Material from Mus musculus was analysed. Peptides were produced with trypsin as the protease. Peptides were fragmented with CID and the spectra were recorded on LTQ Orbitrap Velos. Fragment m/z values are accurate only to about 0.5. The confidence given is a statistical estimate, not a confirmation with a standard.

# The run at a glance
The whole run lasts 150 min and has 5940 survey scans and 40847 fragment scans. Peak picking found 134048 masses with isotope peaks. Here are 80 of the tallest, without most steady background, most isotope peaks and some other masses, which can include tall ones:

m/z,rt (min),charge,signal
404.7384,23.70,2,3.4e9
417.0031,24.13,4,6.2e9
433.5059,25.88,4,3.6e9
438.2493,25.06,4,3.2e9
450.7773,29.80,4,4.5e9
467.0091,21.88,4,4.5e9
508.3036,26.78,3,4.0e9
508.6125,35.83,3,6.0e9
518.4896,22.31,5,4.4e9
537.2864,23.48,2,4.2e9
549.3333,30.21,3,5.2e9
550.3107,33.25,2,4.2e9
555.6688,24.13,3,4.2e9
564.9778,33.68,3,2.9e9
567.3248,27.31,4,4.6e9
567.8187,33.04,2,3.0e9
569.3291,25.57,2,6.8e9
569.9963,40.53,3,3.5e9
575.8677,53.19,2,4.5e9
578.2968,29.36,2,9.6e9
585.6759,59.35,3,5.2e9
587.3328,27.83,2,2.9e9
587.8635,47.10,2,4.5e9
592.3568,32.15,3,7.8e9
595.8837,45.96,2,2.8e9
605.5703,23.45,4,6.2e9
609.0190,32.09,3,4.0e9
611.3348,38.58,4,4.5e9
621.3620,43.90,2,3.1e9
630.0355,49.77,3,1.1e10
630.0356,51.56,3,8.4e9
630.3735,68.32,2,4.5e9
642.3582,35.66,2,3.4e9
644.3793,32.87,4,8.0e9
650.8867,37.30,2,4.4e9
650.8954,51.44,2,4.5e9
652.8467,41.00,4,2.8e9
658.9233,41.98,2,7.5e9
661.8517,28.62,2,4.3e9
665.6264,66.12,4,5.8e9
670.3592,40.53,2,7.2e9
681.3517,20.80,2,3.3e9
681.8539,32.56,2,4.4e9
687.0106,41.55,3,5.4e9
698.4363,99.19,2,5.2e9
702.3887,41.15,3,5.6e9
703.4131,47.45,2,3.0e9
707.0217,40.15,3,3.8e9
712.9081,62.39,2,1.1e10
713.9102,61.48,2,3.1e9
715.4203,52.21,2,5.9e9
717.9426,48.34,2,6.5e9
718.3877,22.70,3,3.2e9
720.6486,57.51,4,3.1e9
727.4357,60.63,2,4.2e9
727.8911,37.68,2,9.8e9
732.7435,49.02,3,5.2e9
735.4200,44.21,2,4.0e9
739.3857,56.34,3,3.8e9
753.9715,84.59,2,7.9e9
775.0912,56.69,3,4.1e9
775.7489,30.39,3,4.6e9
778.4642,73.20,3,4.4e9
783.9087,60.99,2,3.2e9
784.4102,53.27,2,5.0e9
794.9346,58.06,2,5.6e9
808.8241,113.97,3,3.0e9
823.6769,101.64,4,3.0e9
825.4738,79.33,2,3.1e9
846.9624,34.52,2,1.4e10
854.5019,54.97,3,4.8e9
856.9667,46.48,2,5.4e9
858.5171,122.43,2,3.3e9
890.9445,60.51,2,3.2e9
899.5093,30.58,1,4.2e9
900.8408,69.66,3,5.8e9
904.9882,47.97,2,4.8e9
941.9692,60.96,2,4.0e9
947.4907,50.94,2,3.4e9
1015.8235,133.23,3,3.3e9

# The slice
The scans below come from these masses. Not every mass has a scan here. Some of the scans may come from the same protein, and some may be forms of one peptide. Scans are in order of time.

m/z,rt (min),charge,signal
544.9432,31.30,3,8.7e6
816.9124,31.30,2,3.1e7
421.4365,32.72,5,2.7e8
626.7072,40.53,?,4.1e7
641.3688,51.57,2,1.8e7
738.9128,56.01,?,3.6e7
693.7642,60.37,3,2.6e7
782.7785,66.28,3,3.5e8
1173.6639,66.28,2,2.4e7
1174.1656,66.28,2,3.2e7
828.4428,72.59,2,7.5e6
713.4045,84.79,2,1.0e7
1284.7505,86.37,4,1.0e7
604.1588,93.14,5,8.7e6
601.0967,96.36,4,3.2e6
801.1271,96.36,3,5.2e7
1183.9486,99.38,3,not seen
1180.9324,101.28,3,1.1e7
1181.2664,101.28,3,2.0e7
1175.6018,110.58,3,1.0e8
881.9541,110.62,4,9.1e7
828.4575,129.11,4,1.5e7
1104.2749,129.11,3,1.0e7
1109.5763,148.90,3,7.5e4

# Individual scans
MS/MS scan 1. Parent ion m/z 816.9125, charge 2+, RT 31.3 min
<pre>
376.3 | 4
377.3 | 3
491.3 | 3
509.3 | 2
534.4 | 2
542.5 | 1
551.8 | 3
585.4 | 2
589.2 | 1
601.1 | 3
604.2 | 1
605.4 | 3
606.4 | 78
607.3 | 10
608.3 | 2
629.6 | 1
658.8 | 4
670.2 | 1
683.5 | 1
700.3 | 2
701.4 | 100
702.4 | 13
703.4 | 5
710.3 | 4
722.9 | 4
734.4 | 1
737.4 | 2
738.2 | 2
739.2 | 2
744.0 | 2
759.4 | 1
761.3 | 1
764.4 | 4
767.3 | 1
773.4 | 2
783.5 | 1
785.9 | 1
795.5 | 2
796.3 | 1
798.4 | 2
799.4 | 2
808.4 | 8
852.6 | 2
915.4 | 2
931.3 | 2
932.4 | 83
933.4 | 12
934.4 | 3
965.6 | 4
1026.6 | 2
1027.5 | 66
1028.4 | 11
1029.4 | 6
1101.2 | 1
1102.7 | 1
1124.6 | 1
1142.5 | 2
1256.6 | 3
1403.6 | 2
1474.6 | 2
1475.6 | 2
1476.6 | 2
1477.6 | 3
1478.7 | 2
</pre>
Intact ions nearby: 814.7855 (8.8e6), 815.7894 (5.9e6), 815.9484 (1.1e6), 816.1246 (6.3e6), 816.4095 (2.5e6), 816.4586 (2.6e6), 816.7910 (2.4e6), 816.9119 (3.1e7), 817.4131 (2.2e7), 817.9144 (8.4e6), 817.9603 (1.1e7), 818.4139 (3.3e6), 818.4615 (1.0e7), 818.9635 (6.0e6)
Peaks accounted for: y1+ = 376.3; y3+ = 701.4; y6+ = 1027.5; y8+ = 1256.6; b2+ = 491.3; b3+ = 606.4; b4+ = 703.4; b6+ = 932.4; b7+ = 1029.4; b3+ 13C = 607.3; y3+ 13C = 702.4; b6+ 13C = 933.4; y6+ 13C = 1028.4
Sequence: (tmt)-FNDPNDPC(nem)K(tmt), firm, 99%
Source protein: ATP-dependent RNA helicase SUPV3L1, mitochondrial (Supv3l1, Q80YD1)

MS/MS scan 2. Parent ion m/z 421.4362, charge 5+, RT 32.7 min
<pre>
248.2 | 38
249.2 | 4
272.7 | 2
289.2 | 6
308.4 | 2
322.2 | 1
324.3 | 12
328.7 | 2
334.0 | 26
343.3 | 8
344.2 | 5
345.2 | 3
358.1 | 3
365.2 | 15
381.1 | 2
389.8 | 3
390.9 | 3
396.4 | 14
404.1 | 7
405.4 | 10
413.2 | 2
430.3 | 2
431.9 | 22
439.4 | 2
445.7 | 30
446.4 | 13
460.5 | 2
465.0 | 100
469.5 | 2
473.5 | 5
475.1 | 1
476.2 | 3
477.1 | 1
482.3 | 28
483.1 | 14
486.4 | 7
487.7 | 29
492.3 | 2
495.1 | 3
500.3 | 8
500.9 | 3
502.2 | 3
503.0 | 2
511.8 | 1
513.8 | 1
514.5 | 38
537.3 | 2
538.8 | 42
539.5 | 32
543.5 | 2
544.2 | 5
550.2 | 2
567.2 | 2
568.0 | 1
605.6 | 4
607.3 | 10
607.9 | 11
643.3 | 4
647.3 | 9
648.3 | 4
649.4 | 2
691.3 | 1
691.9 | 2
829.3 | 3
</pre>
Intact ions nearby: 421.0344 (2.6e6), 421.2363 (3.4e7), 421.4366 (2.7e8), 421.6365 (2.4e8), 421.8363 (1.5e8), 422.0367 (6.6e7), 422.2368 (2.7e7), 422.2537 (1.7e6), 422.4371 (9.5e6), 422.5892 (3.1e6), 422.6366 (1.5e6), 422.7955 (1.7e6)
Peaks accounted for: y4+ = 486.4; y8++ = 482.3; y10++ = 607.3; y10+++ = 405.4; b1+ = 343.3; b6++ = 445.7
Sequence: (tmt)-LLIYSASYRYTGVPDR, tentative, 55%; else something unlisted, tentative, 45%
Source protein: Immunoglobulin kappa chain variable 6-17 (Igkv6-17, P01633), if the peptide is right

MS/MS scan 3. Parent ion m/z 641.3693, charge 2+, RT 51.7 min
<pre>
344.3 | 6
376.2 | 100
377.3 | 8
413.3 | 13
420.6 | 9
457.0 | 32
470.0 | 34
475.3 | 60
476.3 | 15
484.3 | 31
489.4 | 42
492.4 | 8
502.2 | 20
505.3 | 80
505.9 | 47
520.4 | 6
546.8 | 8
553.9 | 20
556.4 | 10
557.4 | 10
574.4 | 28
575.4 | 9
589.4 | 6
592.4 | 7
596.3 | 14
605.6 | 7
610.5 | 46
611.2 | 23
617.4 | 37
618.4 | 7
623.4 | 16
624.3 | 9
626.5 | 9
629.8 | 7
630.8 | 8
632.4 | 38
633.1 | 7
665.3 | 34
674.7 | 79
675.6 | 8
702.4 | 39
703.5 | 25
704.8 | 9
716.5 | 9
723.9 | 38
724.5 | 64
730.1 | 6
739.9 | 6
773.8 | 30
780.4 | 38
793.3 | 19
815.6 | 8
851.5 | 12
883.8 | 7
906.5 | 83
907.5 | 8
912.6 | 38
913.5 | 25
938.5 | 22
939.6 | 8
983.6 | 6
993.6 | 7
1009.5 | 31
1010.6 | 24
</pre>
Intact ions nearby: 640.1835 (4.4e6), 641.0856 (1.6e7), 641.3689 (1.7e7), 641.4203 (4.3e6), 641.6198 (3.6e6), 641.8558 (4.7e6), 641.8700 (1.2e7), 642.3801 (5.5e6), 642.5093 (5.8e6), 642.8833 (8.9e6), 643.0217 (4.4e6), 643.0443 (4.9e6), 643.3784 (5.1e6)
Peaks accounted for: y1+ = 376.2; y2+ = 489.4; y3+ = 617.4; y4+ = 780.4; y5+ = 851.5; y6+ = 938.5; y6++ = 470.0; y7++ = 520.4; b3+ = 344.3; b5+ = 502.2; b6+ = 665.3; b7+ = 793.3; b8+ = 906.5; b4-H2O+ = 413.3; b5-H2O+ = 484.3; precursor-H2O++ = 632.4; y1+ 13C = 377.3; y3+ 13C = 618.4; b8+ 13C = 907.5; y6+ 13C = 939.6
Sequence: (ac)-SLTSAYQLK(tmt), firm, 99%
Source protein: Nck-associated protein 1-like (Nckap1l, Q8K1X4)

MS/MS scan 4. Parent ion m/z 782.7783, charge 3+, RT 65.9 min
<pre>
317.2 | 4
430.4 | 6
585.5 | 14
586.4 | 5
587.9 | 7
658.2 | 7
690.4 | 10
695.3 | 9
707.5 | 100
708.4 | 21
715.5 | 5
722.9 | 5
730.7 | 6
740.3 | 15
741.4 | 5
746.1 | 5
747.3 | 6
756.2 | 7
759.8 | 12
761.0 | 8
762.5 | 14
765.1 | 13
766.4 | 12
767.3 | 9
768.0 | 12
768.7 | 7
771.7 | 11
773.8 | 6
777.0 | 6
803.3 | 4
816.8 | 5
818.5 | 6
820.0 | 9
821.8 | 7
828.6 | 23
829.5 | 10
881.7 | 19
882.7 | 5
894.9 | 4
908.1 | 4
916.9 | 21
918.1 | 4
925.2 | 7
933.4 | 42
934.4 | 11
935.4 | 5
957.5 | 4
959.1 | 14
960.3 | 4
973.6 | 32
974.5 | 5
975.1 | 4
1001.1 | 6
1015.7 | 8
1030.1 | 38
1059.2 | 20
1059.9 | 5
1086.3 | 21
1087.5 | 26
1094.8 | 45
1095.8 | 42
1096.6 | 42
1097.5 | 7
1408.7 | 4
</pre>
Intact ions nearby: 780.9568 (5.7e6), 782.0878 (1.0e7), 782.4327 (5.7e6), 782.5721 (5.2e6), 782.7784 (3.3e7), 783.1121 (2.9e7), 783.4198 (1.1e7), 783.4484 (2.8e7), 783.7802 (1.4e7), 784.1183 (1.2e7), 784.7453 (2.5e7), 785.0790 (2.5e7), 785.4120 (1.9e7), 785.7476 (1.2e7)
Peaks accounted for: y5+ = 585.5; y7+ = 828.6; y8+ = 957.5; y9++ = 658.2; y10++ = 707.5; y11++ = 765.1; y14++ = 959.1; y15++ = 1015.7; b1+ = 317.2; b2+ = 430.4; b4+ = 690.4; b5+ = 818.5; b6+ = 933.4; b8++ = 695.3; b9++ = 759.8; b11++ = 881.7; b12++ = 916.9; b13++ = 973.6; b14++ = 1030.1; y12-H2O++ = 820.0; b12-H2O++ = 908.1; precursor-H2O+++ = 777.0; y5+ 13C = 586.4; y7+ 13C = 829.5; b6+ 13C = 934.4
Sequence: (tmt)-SLMEQDVK(tmt)ENEALLLR, firm, 99%
Source protein: Fermitin family homolog 2 (Fermt2, Q8CIB5)

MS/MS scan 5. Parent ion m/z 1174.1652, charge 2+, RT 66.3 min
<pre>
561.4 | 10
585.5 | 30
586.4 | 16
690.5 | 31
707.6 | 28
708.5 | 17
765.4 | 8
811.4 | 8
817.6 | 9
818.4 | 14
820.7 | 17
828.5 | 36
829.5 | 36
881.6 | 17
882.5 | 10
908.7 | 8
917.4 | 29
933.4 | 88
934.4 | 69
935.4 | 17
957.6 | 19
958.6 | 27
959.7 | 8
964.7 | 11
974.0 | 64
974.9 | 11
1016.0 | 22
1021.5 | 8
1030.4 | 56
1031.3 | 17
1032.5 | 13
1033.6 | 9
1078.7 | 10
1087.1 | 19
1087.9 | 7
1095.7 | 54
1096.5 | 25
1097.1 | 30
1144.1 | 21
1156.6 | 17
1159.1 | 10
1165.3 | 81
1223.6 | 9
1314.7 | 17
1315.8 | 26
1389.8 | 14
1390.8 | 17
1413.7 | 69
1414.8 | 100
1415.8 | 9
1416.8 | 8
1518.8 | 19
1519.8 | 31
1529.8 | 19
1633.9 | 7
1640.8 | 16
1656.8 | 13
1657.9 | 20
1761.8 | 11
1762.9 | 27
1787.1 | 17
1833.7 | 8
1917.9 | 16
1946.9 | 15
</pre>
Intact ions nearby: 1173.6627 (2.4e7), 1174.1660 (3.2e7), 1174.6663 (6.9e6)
Against scan 4, the neutral mass is about 1.00 Da heavier. The peaks in common include that scan's b4+, b5+, b6+, b13++, y5+, y11++ and y15++.
Peaks accounted for: y5+ = 585.5; y8+ = 958.6; y9+ = 1315.8; y10+ = 1414.8; y11+ = 1529.8; y11++ = 765.4; y12+ = 1657.9; y13+ = 1787.1; y14+ = 1917.9; y15++ = 1016.0; b3+ = 561.4; b4+ = 690.5; b5+ = 818.4; b6+ = 933.4; b7+ = 1032.5; b8+ = 1389.8; b9+ = 1518.8; b10+ = 1633.9; b10++ = 817.6; b11+ = 1762.9; b13+ = 1946.9; b13++ = 974.0; b15++ = 1087.1; y7-H2O+ = 811.4; y12-NH3+ = 1640.8; b12-H2O++ = 908.7; precursor-H2O++ = 1165.3; b7+ 13C = 1033.6; y10+ 13C = 1415.8
Sequence: (tmt)-SLMEQDVK(tmt)EN(deam)EALLLR, good, 90%
Source protein: Fermitin family homolog 2 (Fermt2, Q8CIB5)

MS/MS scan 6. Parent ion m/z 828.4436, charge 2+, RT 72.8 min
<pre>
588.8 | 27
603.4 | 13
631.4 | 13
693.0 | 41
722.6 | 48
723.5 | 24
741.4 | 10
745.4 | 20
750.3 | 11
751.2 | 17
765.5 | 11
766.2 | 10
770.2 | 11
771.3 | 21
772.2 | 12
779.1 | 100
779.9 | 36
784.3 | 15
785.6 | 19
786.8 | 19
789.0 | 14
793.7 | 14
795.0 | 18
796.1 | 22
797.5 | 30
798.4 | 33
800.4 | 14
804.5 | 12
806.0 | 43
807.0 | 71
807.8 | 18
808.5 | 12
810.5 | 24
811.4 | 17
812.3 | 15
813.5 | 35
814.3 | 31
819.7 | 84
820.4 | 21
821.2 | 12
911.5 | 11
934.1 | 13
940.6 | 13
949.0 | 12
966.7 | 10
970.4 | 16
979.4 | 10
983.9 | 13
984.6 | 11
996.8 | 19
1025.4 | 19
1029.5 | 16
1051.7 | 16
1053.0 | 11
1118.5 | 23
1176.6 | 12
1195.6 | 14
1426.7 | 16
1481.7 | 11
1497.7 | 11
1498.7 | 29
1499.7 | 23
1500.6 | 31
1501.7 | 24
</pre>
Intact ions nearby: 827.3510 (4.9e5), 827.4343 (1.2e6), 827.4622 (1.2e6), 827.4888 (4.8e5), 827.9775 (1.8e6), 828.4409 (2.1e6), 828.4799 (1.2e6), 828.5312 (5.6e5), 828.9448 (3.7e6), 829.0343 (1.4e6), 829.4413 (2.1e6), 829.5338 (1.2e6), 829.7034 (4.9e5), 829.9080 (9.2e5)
Peaks accounted for: y6+ = 741.4; y7+ = 798.4; y8+ = 911.5; y9+ = 1025.4; y11+ = 1195.6; b5+ = 631.4; b6+ = 745.4; b9+ = 1029.5; b10+ = 1176.6; b13+ = 1481.7; a5+ = 603.4; precursor-H2O++ = 819.7
Sequence: (tmt)-GSSGLNLGNFFASR, firm, 99%
Source protein: Peptidyl-glycine alpha-amidating monooxygenase (Pam, P97467)

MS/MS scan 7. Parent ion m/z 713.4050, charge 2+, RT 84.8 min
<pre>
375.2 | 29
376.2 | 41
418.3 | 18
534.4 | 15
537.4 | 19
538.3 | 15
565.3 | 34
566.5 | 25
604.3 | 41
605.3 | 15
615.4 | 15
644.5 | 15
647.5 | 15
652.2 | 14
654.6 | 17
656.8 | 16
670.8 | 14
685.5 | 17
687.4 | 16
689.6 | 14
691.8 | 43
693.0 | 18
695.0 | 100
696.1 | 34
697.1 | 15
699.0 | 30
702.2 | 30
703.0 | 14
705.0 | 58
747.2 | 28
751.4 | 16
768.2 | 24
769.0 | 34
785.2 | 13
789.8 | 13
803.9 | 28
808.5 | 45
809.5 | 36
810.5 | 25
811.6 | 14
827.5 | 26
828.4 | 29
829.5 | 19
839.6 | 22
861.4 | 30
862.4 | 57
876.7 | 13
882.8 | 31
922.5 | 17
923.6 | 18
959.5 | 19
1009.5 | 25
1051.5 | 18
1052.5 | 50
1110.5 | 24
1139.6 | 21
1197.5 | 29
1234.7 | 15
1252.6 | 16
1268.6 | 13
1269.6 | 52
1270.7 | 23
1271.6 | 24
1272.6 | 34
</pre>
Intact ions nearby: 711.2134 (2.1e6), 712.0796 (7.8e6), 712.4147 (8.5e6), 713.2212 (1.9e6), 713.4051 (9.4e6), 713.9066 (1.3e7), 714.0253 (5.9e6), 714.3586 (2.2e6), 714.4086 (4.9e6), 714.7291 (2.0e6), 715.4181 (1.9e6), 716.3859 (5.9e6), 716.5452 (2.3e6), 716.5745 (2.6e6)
Peaks accounted for: y3+ = 375.2; y7+ = 861.4; b2+ = 418.3; b3+ = 565.3; b6+ = 922.5; b7+ = 1051.5; b4-H2O+ = 644.5; a3+ = 537.4
Sequence: (tmt)-STFPFLESLR, good, 90%
Source protein: Nuclear autoantigen Sp-100 (Sp100, O35892) (or a close relative)

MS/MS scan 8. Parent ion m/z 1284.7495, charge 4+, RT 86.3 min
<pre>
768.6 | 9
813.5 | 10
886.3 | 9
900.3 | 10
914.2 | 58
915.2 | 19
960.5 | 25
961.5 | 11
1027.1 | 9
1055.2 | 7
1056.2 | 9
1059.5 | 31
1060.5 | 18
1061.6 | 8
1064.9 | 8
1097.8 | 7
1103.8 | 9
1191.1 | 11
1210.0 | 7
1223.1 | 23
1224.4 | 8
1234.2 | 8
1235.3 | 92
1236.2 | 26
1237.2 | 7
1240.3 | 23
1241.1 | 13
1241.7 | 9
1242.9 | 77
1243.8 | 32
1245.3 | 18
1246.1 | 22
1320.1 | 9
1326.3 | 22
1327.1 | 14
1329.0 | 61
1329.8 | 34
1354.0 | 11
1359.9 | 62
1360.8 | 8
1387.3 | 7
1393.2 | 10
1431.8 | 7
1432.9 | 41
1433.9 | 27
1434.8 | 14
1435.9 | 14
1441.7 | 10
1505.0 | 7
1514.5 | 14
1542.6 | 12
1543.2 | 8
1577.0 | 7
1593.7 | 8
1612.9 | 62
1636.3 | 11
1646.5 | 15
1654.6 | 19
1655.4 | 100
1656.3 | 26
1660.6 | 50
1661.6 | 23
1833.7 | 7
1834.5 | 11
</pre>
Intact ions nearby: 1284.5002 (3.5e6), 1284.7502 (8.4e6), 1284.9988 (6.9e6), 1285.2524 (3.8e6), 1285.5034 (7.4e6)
Peaks accounted for: y6+ = 1432.9; y12++ = 1064.9; y16++ = 1242.9; y18++ = 1329.0; y23++ = 1542.6; y26++ = 1833.7; y30+++ = 1359.9; b6+ = 813.5; b7+ = 960.5; b8+ = 1059.5; b13++ = 914.2; b16++ = 1055.2; b20++ = 1240.3; b22++ = 1326.3; b32+++ = 1235.3; a10+ = 1241.7; b17++ or y25+++ = 1103.8; y32+++ or a12+ = 1441.7; b8+ 13C = 1060.5; y6+ 13C = 1433.9
Sequence: (tmt)-APNTSLFVPLTVK(tmt)PQGPSADGDVGAELTRPLDK(tmt)NEVK(tmt)K(tmt) via the M+1 peak, fair, 75%; else (tmt)-APNTSLFVPLTVK(tmt)PQGPSADGDVGAELTRPLDK(tmt)N(deam)EVK(tmt)K(tmt), speculative, 10%; else something unlisted, speculative, 15%
Source protein: ATP-dependent RNA helicase SUPV3L1, mitochondrial (Supv3l1, Q80YD1)

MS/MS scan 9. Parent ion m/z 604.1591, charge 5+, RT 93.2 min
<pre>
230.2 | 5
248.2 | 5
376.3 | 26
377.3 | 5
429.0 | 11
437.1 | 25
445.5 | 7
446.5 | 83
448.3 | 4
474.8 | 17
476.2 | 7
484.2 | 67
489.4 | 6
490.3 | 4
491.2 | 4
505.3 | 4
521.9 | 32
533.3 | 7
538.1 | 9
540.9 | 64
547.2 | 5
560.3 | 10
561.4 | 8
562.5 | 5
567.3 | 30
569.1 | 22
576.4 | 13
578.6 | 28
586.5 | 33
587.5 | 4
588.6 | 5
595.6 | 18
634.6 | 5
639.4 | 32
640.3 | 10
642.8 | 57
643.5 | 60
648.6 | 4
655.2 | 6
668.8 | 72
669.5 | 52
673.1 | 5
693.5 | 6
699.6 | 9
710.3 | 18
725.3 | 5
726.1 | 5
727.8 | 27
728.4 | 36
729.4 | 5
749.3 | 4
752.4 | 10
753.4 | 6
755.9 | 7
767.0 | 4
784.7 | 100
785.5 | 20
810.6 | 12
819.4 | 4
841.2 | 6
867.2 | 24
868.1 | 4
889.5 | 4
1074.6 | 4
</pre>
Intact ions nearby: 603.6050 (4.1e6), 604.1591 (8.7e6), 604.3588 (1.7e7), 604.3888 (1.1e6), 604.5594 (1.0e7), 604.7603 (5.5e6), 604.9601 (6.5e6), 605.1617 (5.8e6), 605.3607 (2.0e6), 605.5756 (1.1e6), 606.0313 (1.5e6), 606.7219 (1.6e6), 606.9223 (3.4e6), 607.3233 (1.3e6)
Peaks accounted for: none made
Sequence: unknown

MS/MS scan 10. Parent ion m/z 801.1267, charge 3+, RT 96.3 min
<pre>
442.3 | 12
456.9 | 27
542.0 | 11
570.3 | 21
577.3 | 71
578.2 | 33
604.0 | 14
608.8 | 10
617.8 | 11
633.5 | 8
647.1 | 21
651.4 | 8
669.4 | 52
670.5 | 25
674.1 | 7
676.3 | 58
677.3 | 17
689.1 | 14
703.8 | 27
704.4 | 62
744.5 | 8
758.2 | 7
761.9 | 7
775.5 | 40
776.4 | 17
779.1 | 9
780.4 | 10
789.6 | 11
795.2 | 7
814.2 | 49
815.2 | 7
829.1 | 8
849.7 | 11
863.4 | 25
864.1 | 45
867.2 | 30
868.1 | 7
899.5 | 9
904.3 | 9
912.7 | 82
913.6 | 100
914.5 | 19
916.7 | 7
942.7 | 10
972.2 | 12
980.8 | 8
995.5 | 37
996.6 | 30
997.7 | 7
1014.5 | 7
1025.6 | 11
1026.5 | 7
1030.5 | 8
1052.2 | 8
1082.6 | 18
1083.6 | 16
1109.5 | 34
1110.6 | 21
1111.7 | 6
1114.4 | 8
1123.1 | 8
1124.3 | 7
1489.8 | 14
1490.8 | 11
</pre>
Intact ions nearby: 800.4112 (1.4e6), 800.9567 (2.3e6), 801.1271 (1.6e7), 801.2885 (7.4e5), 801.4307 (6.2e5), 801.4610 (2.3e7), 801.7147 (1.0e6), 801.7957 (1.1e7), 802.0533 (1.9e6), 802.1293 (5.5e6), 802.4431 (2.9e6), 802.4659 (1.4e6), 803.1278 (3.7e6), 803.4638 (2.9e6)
Peaks accounted for: y5+ = 577.3; y6+ = 676.3; y7+ = 775.5; y8++ = 456.9; y9+ = 1025.6; y10+ = 1082.6; y10++ = 542.0; y12++ = 647.1; y14++ = 704.4; y15++ = 761.9; y17++ = 867.2; y18++ = 916.7; y19++ = 980.8; y20++ = 1030.5; b2+ = 442.3; b3+ = 570.3; b4+ = 669.4; b7+ = 995.5; b9+ = 1109.5; b10++ = 604.0; b12++ = 689.1; b13+ = 1489.8; b14++ = 814.2; b20++ = 1114.4; b15++ or b6-NH3+ = 863.4; b16++ or y8+ = 912.7; precursor-H2O+++ = 795.2; y5+ 13C = 578.2; b4+ 13C = 670.5; y6+ 13C = 677.3; y7+ 13C = 776.4; b7+ 13C = 996.6; y9+ 13C = 1026.5; b9+ 13C = 1110.6; b13+ 13C = 1490.8
Sequence: (tmt)-LVQVPNDGGPLGIHVVPFSAR, firm, 99%
Source protein: Partitioning defective 3 homolog (Pard3, Q99NH2)

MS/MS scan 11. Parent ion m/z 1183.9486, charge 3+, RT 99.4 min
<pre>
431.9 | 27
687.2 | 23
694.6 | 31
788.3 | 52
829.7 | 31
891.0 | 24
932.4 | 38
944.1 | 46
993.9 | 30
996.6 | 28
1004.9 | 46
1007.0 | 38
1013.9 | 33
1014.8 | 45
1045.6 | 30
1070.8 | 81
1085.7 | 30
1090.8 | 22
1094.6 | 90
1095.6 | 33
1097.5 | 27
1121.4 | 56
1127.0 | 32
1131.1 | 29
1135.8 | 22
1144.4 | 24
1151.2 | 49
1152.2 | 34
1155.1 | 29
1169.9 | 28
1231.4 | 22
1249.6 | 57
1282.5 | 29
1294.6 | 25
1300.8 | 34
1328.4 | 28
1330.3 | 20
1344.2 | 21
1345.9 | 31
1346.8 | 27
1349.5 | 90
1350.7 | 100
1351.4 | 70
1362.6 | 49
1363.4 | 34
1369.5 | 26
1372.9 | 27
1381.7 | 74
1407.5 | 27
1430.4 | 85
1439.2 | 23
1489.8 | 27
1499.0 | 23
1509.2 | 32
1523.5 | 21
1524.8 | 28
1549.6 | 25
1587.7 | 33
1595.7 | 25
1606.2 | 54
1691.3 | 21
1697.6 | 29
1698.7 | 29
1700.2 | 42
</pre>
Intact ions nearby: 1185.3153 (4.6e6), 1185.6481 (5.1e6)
Peaks accounted for: y3++ = 431.9; y5+ = 1090.8; y7+ = 1294.6; y13++ = 996.6; y15++ = 1094.6; y16++ = 1151.2; y21++ = 1381.7; y22++ = 1439.2; b5+ = 788.3; b10+ = 1249.6; b11+ = 1362.6; b14++ = 829.7; b24++ = 1523.5; b25++ = 1587.7; y15-H2O++ = 1085.7; y21-H2O++ = 1372.9; b11+ 13C = 1363.4
Sequence: (tmt)-EENADFGGAELPVVC(nem)GNAQGFLDK(tmt)EK(tmt), good, 90%
Source protein: Nuclear autoantigen Sp-100 (Sp100, O35892)

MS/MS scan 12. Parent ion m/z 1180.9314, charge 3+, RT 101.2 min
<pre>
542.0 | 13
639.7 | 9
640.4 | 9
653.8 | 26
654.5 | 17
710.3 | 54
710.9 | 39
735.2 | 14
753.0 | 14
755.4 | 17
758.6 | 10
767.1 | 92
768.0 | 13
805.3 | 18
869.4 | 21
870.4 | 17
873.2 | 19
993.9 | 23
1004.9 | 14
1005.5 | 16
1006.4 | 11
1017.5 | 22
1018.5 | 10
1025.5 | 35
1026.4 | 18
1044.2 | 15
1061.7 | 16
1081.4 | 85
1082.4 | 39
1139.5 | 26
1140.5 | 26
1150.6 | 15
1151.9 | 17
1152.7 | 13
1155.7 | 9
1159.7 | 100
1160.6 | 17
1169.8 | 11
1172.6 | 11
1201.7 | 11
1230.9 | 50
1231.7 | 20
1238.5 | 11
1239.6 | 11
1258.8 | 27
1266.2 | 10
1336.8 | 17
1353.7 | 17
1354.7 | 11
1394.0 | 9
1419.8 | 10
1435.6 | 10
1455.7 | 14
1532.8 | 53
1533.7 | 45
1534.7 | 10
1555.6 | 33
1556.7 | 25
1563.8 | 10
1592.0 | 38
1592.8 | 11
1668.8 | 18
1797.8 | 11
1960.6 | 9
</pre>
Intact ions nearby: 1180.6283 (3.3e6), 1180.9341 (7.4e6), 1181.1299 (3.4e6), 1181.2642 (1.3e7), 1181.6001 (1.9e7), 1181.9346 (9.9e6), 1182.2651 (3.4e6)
Peaks accounted for: y8+ = 1025.5; y9+ = 1139.5; y10+ = 1238.5; y11+ = 1353.7; y13+ = 1555.6; y14+ = 1668.8; y17++ = 1004.9; y18++ = 1061.7; y21++ = 1230.9; y23++ = 1336.8; y24++ = 1394.0; b4+ = 755.4; b5+ = 869.4; b7+ = 1081.4; b9++ = 653.8; b10+ = 1419.8; b10++ = 710.3; b11+ = 1532.8; b11++ = 767.1; b13++ = 873.2; b15++ = 993.9; b16++ = 1044.2; b19++ = 1201.7; b20++ = 1258.8; b25++ = 1592.0; y8+ 13C = 1026.4; b7+ 13C = 1082.4; y11+ 13C = 1354.7; b11+ 13C = 1533.7; y13+ 13C = 1556.7
Sequence: (tmt)-M(ox)QHLNPDPQLIPDQITTDVNPEC(nem)LVSPR, firm, 99%
Source protein: Fermitin family homolog 2 (Fermt2, Q8CIB5)

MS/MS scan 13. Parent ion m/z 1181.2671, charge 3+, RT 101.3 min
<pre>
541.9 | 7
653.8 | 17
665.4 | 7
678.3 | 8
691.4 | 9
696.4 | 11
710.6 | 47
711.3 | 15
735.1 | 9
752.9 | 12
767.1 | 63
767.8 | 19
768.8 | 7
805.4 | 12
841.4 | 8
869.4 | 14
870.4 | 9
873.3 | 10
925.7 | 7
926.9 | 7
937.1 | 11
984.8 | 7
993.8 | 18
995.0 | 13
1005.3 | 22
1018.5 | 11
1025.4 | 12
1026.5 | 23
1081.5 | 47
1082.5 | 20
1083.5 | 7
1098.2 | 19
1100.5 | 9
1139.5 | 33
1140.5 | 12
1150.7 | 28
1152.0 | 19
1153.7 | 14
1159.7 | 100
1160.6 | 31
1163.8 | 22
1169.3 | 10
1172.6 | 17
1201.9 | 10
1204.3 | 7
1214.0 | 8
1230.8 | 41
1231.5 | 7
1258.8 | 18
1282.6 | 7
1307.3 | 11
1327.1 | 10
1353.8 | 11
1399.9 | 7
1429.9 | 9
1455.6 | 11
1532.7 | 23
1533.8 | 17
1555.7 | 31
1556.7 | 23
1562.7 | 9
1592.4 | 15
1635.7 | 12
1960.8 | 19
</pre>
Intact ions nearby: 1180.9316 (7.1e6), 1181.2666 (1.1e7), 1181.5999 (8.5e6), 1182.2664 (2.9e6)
Peaks accounted for: y8+ = 1025.4; y9+ = 1139.5; y11+ = 1353.8; y13+ = 1555.7; y17++ = 1005.3; y21++ = 1230.8; b5+ = 869.4; b7+ = 1081.5; b9++ = 653.8; b10++ = 710.6; b11+ = 1532.7; b11++ = 767.1; b13++ = 873.3; b14++ = 937.1; b15++ = 993.8; b18++ = 1152.0; b19++ = 1201.9; b20++ = 1258.8; b21++ = 1307.3; b26++ = 1635.7; a5+ = 841.4; b5+ 13C = 870.4; b7+ 13C = 1082.5; y9+ 13C = 1140.5; b11+ 13C = 1533.8; y13+ 13C = 1556.7
Sequence: (tmt)-M(ox)QHLNPDPQLIPDQITTDVNPEC(nem)LVSPR via the M+1 peak, good, 90%
Source protein: Fermitin family homolog 2 (Fermt2, Q8CIB5)

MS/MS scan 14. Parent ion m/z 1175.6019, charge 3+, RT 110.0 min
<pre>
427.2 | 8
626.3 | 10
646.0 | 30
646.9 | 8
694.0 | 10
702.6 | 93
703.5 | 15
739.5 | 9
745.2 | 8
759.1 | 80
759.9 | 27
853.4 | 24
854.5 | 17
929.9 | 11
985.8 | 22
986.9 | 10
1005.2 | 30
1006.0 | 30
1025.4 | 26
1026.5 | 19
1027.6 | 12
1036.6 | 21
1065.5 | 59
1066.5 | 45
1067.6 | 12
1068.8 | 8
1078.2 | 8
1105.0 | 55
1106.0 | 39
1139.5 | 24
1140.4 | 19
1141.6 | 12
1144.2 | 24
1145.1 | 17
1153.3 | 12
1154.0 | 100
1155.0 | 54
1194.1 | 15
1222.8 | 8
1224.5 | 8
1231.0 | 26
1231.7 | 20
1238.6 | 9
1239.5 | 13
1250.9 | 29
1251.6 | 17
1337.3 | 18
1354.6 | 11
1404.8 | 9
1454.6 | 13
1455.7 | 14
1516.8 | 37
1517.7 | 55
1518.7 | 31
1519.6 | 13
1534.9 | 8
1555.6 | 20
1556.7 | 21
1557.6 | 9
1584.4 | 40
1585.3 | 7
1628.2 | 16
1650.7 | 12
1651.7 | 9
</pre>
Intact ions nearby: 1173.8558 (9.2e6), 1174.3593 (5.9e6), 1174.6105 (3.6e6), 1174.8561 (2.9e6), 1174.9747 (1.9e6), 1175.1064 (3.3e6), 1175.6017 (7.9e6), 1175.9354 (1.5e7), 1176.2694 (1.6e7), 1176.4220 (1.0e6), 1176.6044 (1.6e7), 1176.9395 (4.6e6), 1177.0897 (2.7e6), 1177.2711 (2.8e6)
Against scan 12, the neutral mass is about 15.99 Da lighter. Shared peaks include scan 12's y8+, y9+, y10+, y13+, y17++ and y21++. Shifted by that mass, divided by the ion's charge: scan 12's b4+ to 739.5, b5+ to 853.4, b7+ to 1065.5, b9++ to 646.0, b10++ to 702.6.
Peaks accounted for: y8+ = 1025.4; y9+ = 1139.5; y10+ = 1238.6; y12+ = 1454.6; y13+ = 1555.6; y17++ = 1005.2; y21++ = 1231.0; b3+ = 626.3; b4+ = 739.5; b5+ = 853.4; b5++ = 427.2; b7+ = 1065.5; b9++ = 646.0; b10++ = 702.6; b11+ = 1516.8; b11++ = 759.1; b18++ = 1144.2; b19++ = 1194.1; b20++ = 1250.9; y14-H2O+ = 1650.7; b22-H2O++ = 1354.6; b5+ 13C = 854.5; y8+ 13C = 1026.5; b7+ 13C = 1066.5; y9+ 13C = 1140.4; y12+ 13C = 1455.7; y13+ 13C = 1556.7; y14-H2O+ 13C = 1651.7
Sequence: (tmt)-MQHLNPDPQLIPDQITTDVNPEC(nem)LVSPR, good, 90%
Source protein: Fermitin family homolog 2 (Fermt2, Q8CIB5)

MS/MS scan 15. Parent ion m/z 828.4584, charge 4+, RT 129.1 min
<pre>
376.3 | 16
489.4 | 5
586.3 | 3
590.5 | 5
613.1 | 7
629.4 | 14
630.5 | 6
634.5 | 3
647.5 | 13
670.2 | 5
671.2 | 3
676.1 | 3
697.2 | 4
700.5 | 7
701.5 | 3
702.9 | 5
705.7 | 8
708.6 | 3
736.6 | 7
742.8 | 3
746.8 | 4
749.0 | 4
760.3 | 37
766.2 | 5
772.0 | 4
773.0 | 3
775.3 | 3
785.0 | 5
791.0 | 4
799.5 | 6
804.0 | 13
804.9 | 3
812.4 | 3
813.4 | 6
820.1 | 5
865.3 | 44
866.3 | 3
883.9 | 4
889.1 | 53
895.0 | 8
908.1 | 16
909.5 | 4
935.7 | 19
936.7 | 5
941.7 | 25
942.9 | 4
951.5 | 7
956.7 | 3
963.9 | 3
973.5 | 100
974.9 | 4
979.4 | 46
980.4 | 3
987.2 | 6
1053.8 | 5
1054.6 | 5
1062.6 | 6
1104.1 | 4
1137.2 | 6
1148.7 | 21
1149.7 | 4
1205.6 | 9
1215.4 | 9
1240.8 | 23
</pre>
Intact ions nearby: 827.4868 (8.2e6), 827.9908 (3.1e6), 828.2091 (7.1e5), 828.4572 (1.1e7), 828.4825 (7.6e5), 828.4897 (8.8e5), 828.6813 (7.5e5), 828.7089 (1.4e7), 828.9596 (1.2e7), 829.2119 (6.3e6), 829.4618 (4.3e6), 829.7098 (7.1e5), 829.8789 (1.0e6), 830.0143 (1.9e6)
Peaks accounted for: y1+ = 376.3; y2+ = 489.4; y3+ = 586.3; y16++ = 1053.8; b9+ = 1205.6; b14++ = 895.0; b19++ = 1215.4; y10++ or b4+ = 705.7
Sequence: (tmt)-TLNFNAEGEPELLMLANWRPAQPLK(tmt), good, 90%
Source protein: Carbonic anhydrase 2 (CA2, P00921, Bos taurus), a common contaminant

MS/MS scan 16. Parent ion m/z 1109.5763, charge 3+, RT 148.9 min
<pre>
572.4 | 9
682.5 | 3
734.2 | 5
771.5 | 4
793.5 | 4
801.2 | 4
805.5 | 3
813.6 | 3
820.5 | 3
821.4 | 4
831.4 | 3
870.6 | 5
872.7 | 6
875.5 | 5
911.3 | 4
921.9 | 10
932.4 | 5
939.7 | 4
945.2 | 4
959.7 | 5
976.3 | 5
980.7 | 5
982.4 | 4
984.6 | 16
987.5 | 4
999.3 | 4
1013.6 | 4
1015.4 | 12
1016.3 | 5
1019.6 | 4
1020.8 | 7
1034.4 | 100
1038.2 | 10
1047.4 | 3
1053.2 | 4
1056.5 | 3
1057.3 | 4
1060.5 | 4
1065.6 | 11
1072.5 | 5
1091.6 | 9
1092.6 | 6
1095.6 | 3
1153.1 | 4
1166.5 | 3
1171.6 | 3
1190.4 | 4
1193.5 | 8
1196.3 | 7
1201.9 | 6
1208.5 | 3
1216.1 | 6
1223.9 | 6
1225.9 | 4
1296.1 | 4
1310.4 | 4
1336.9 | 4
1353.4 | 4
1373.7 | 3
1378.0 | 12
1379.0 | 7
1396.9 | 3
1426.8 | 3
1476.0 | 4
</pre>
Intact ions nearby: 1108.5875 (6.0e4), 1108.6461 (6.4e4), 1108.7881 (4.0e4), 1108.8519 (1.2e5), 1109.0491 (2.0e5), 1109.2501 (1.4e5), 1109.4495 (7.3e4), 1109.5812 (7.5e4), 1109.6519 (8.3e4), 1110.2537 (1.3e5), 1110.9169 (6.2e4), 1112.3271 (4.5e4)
Peaks accounted for: y3+ = 572.4; y8+ = 1095.6; y9+ = 1166.5; b5+ = 820.5; b8+ = 1091.6; b23++ = 1378.0; b8+ 13C = 1092.6
Sequence: (tmt)-QDLSFVTASC(nem)LDEVLNAAFDGGFPVK(tmt), tentative, 60%; else something unlisted, tentative, 40%
Source protein: Lon protease homolog 2, peroxisomal (Lonp2, Q9DBN5), if the peptide is right

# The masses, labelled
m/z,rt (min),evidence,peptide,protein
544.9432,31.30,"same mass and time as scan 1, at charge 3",(tmt)-FNDPNDPC(nem)K(tmt),Supv3l1
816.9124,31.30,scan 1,(tmt)-FNDPNDPC(nem)K(tmt),Supv3l1
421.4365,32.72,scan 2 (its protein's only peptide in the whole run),(tmt)-LLIYSASYRYTGVPDR (uncertain),"Igkv6-17, if the peptide is right (rests on one peptide)"
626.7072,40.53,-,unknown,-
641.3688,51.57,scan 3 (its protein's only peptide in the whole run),(ac)-SLTSAYQLK(tmt),Nckap1l (rests on one peptide)
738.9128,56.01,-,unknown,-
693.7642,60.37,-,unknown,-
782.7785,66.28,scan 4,(tmt)-SLMEQDVK(tmt)ENEALLLR,Fermt2
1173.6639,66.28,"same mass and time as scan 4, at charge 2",(tmt)-SLMEQDVK(tmt)ENEALLLR,Fermt2
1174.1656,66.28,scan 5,(tmt)-SLMEQDVK(tmt)EN(deam)EALLLR,Fermt2
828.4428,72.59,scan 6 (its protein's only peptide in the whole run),(tmt)-GSSGLNLGNFFASR,Pam (rests on one peptide)
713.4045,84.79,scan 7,(tmt)-STFPFLESLR,Sp100 (or a close relative)
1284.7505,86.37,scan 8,(tmt)-APNTSLFVPLTVK(tmt)PQGPSADGDVGAELTRPLDK(tmt)NEVK(tmt)K(tmt) via the M+1 peak (uncertain),Supv3l1
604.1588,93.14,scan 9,unknown,-
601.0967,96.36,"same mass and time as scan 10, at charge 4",(tmt)-LVQVPNDGGPLGIHVVPFSAR,Pard3
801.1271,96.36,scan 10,(tmt)-LVQVPNDGGPLGIHVVPFSAR,Pard3
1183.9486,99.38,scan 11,(tmt)-EENADFGGAELPVVC(nem)GNAQGFLDK(tmt)EK(tmt),Sp100
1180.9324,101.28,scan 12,(tmt)-M(ox)QHLNPDPQLIPDQITTDVNPEC(nem)LVSPR,Fermt2
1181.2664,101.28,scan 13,(tmt)-M(ox)QHLNPDPQLIPDQITTDVNPEC(nem)LVSPR via the M+1 peak,Fermt2
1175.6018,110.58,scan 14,(tmt)-MQHLNPDPQLIPDQITTDVNPEC(nem)LVSPR,Fermt2
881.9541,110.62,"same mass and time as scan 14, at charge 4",(tmt)-MQHLNPDPQLIPDQITTDVNPEC(nem)LVSPR,Fermt2
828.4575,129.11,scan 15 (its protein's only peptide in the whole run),(tmt)-TLNFNAEGEPELLMLANWRPAQPLK(tmt),"CA2 of Bos taurus, a contaminant (rests on one peptide)"
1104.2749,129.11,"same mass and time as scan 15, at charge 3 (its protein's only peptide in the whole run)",(tmt)-TLNFNAEGEPELLMLANWRPAQPLK(tmt),"CA2 of Bos taurus, a contaminant (rests on one peptide)"
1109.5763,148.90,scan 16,(tmt)-QDLSFVTASC(nem)LDEVLNAAFDGGFPVK(tmt) (uncertain),"Lonp2, if the peptide is right"

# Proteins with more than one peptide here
- Scans 1 and 8: 2 peptides of ATP-dependent RNA helicase SUPV3L1, mitochondrial (Supv3l1, Q80YD1). These scans cover residues 58-95 and 411-419 of its 779 residues.
- Scans 4, 5, 12, 13 and 14: 2 peptides of Fermitin family homolog 2 (Fermt2, Q8CIB5). These scans cover residues 258-273 and 498-525 of its 680 residues.
- Scans 7 and 11: 2 peptides of Nuclear autoantigen Sp-100 (Sp100, O35892). These scans cover residues 42-51 and 378-403 of its 482 residues. 1 of the peptides could also come from a close relative.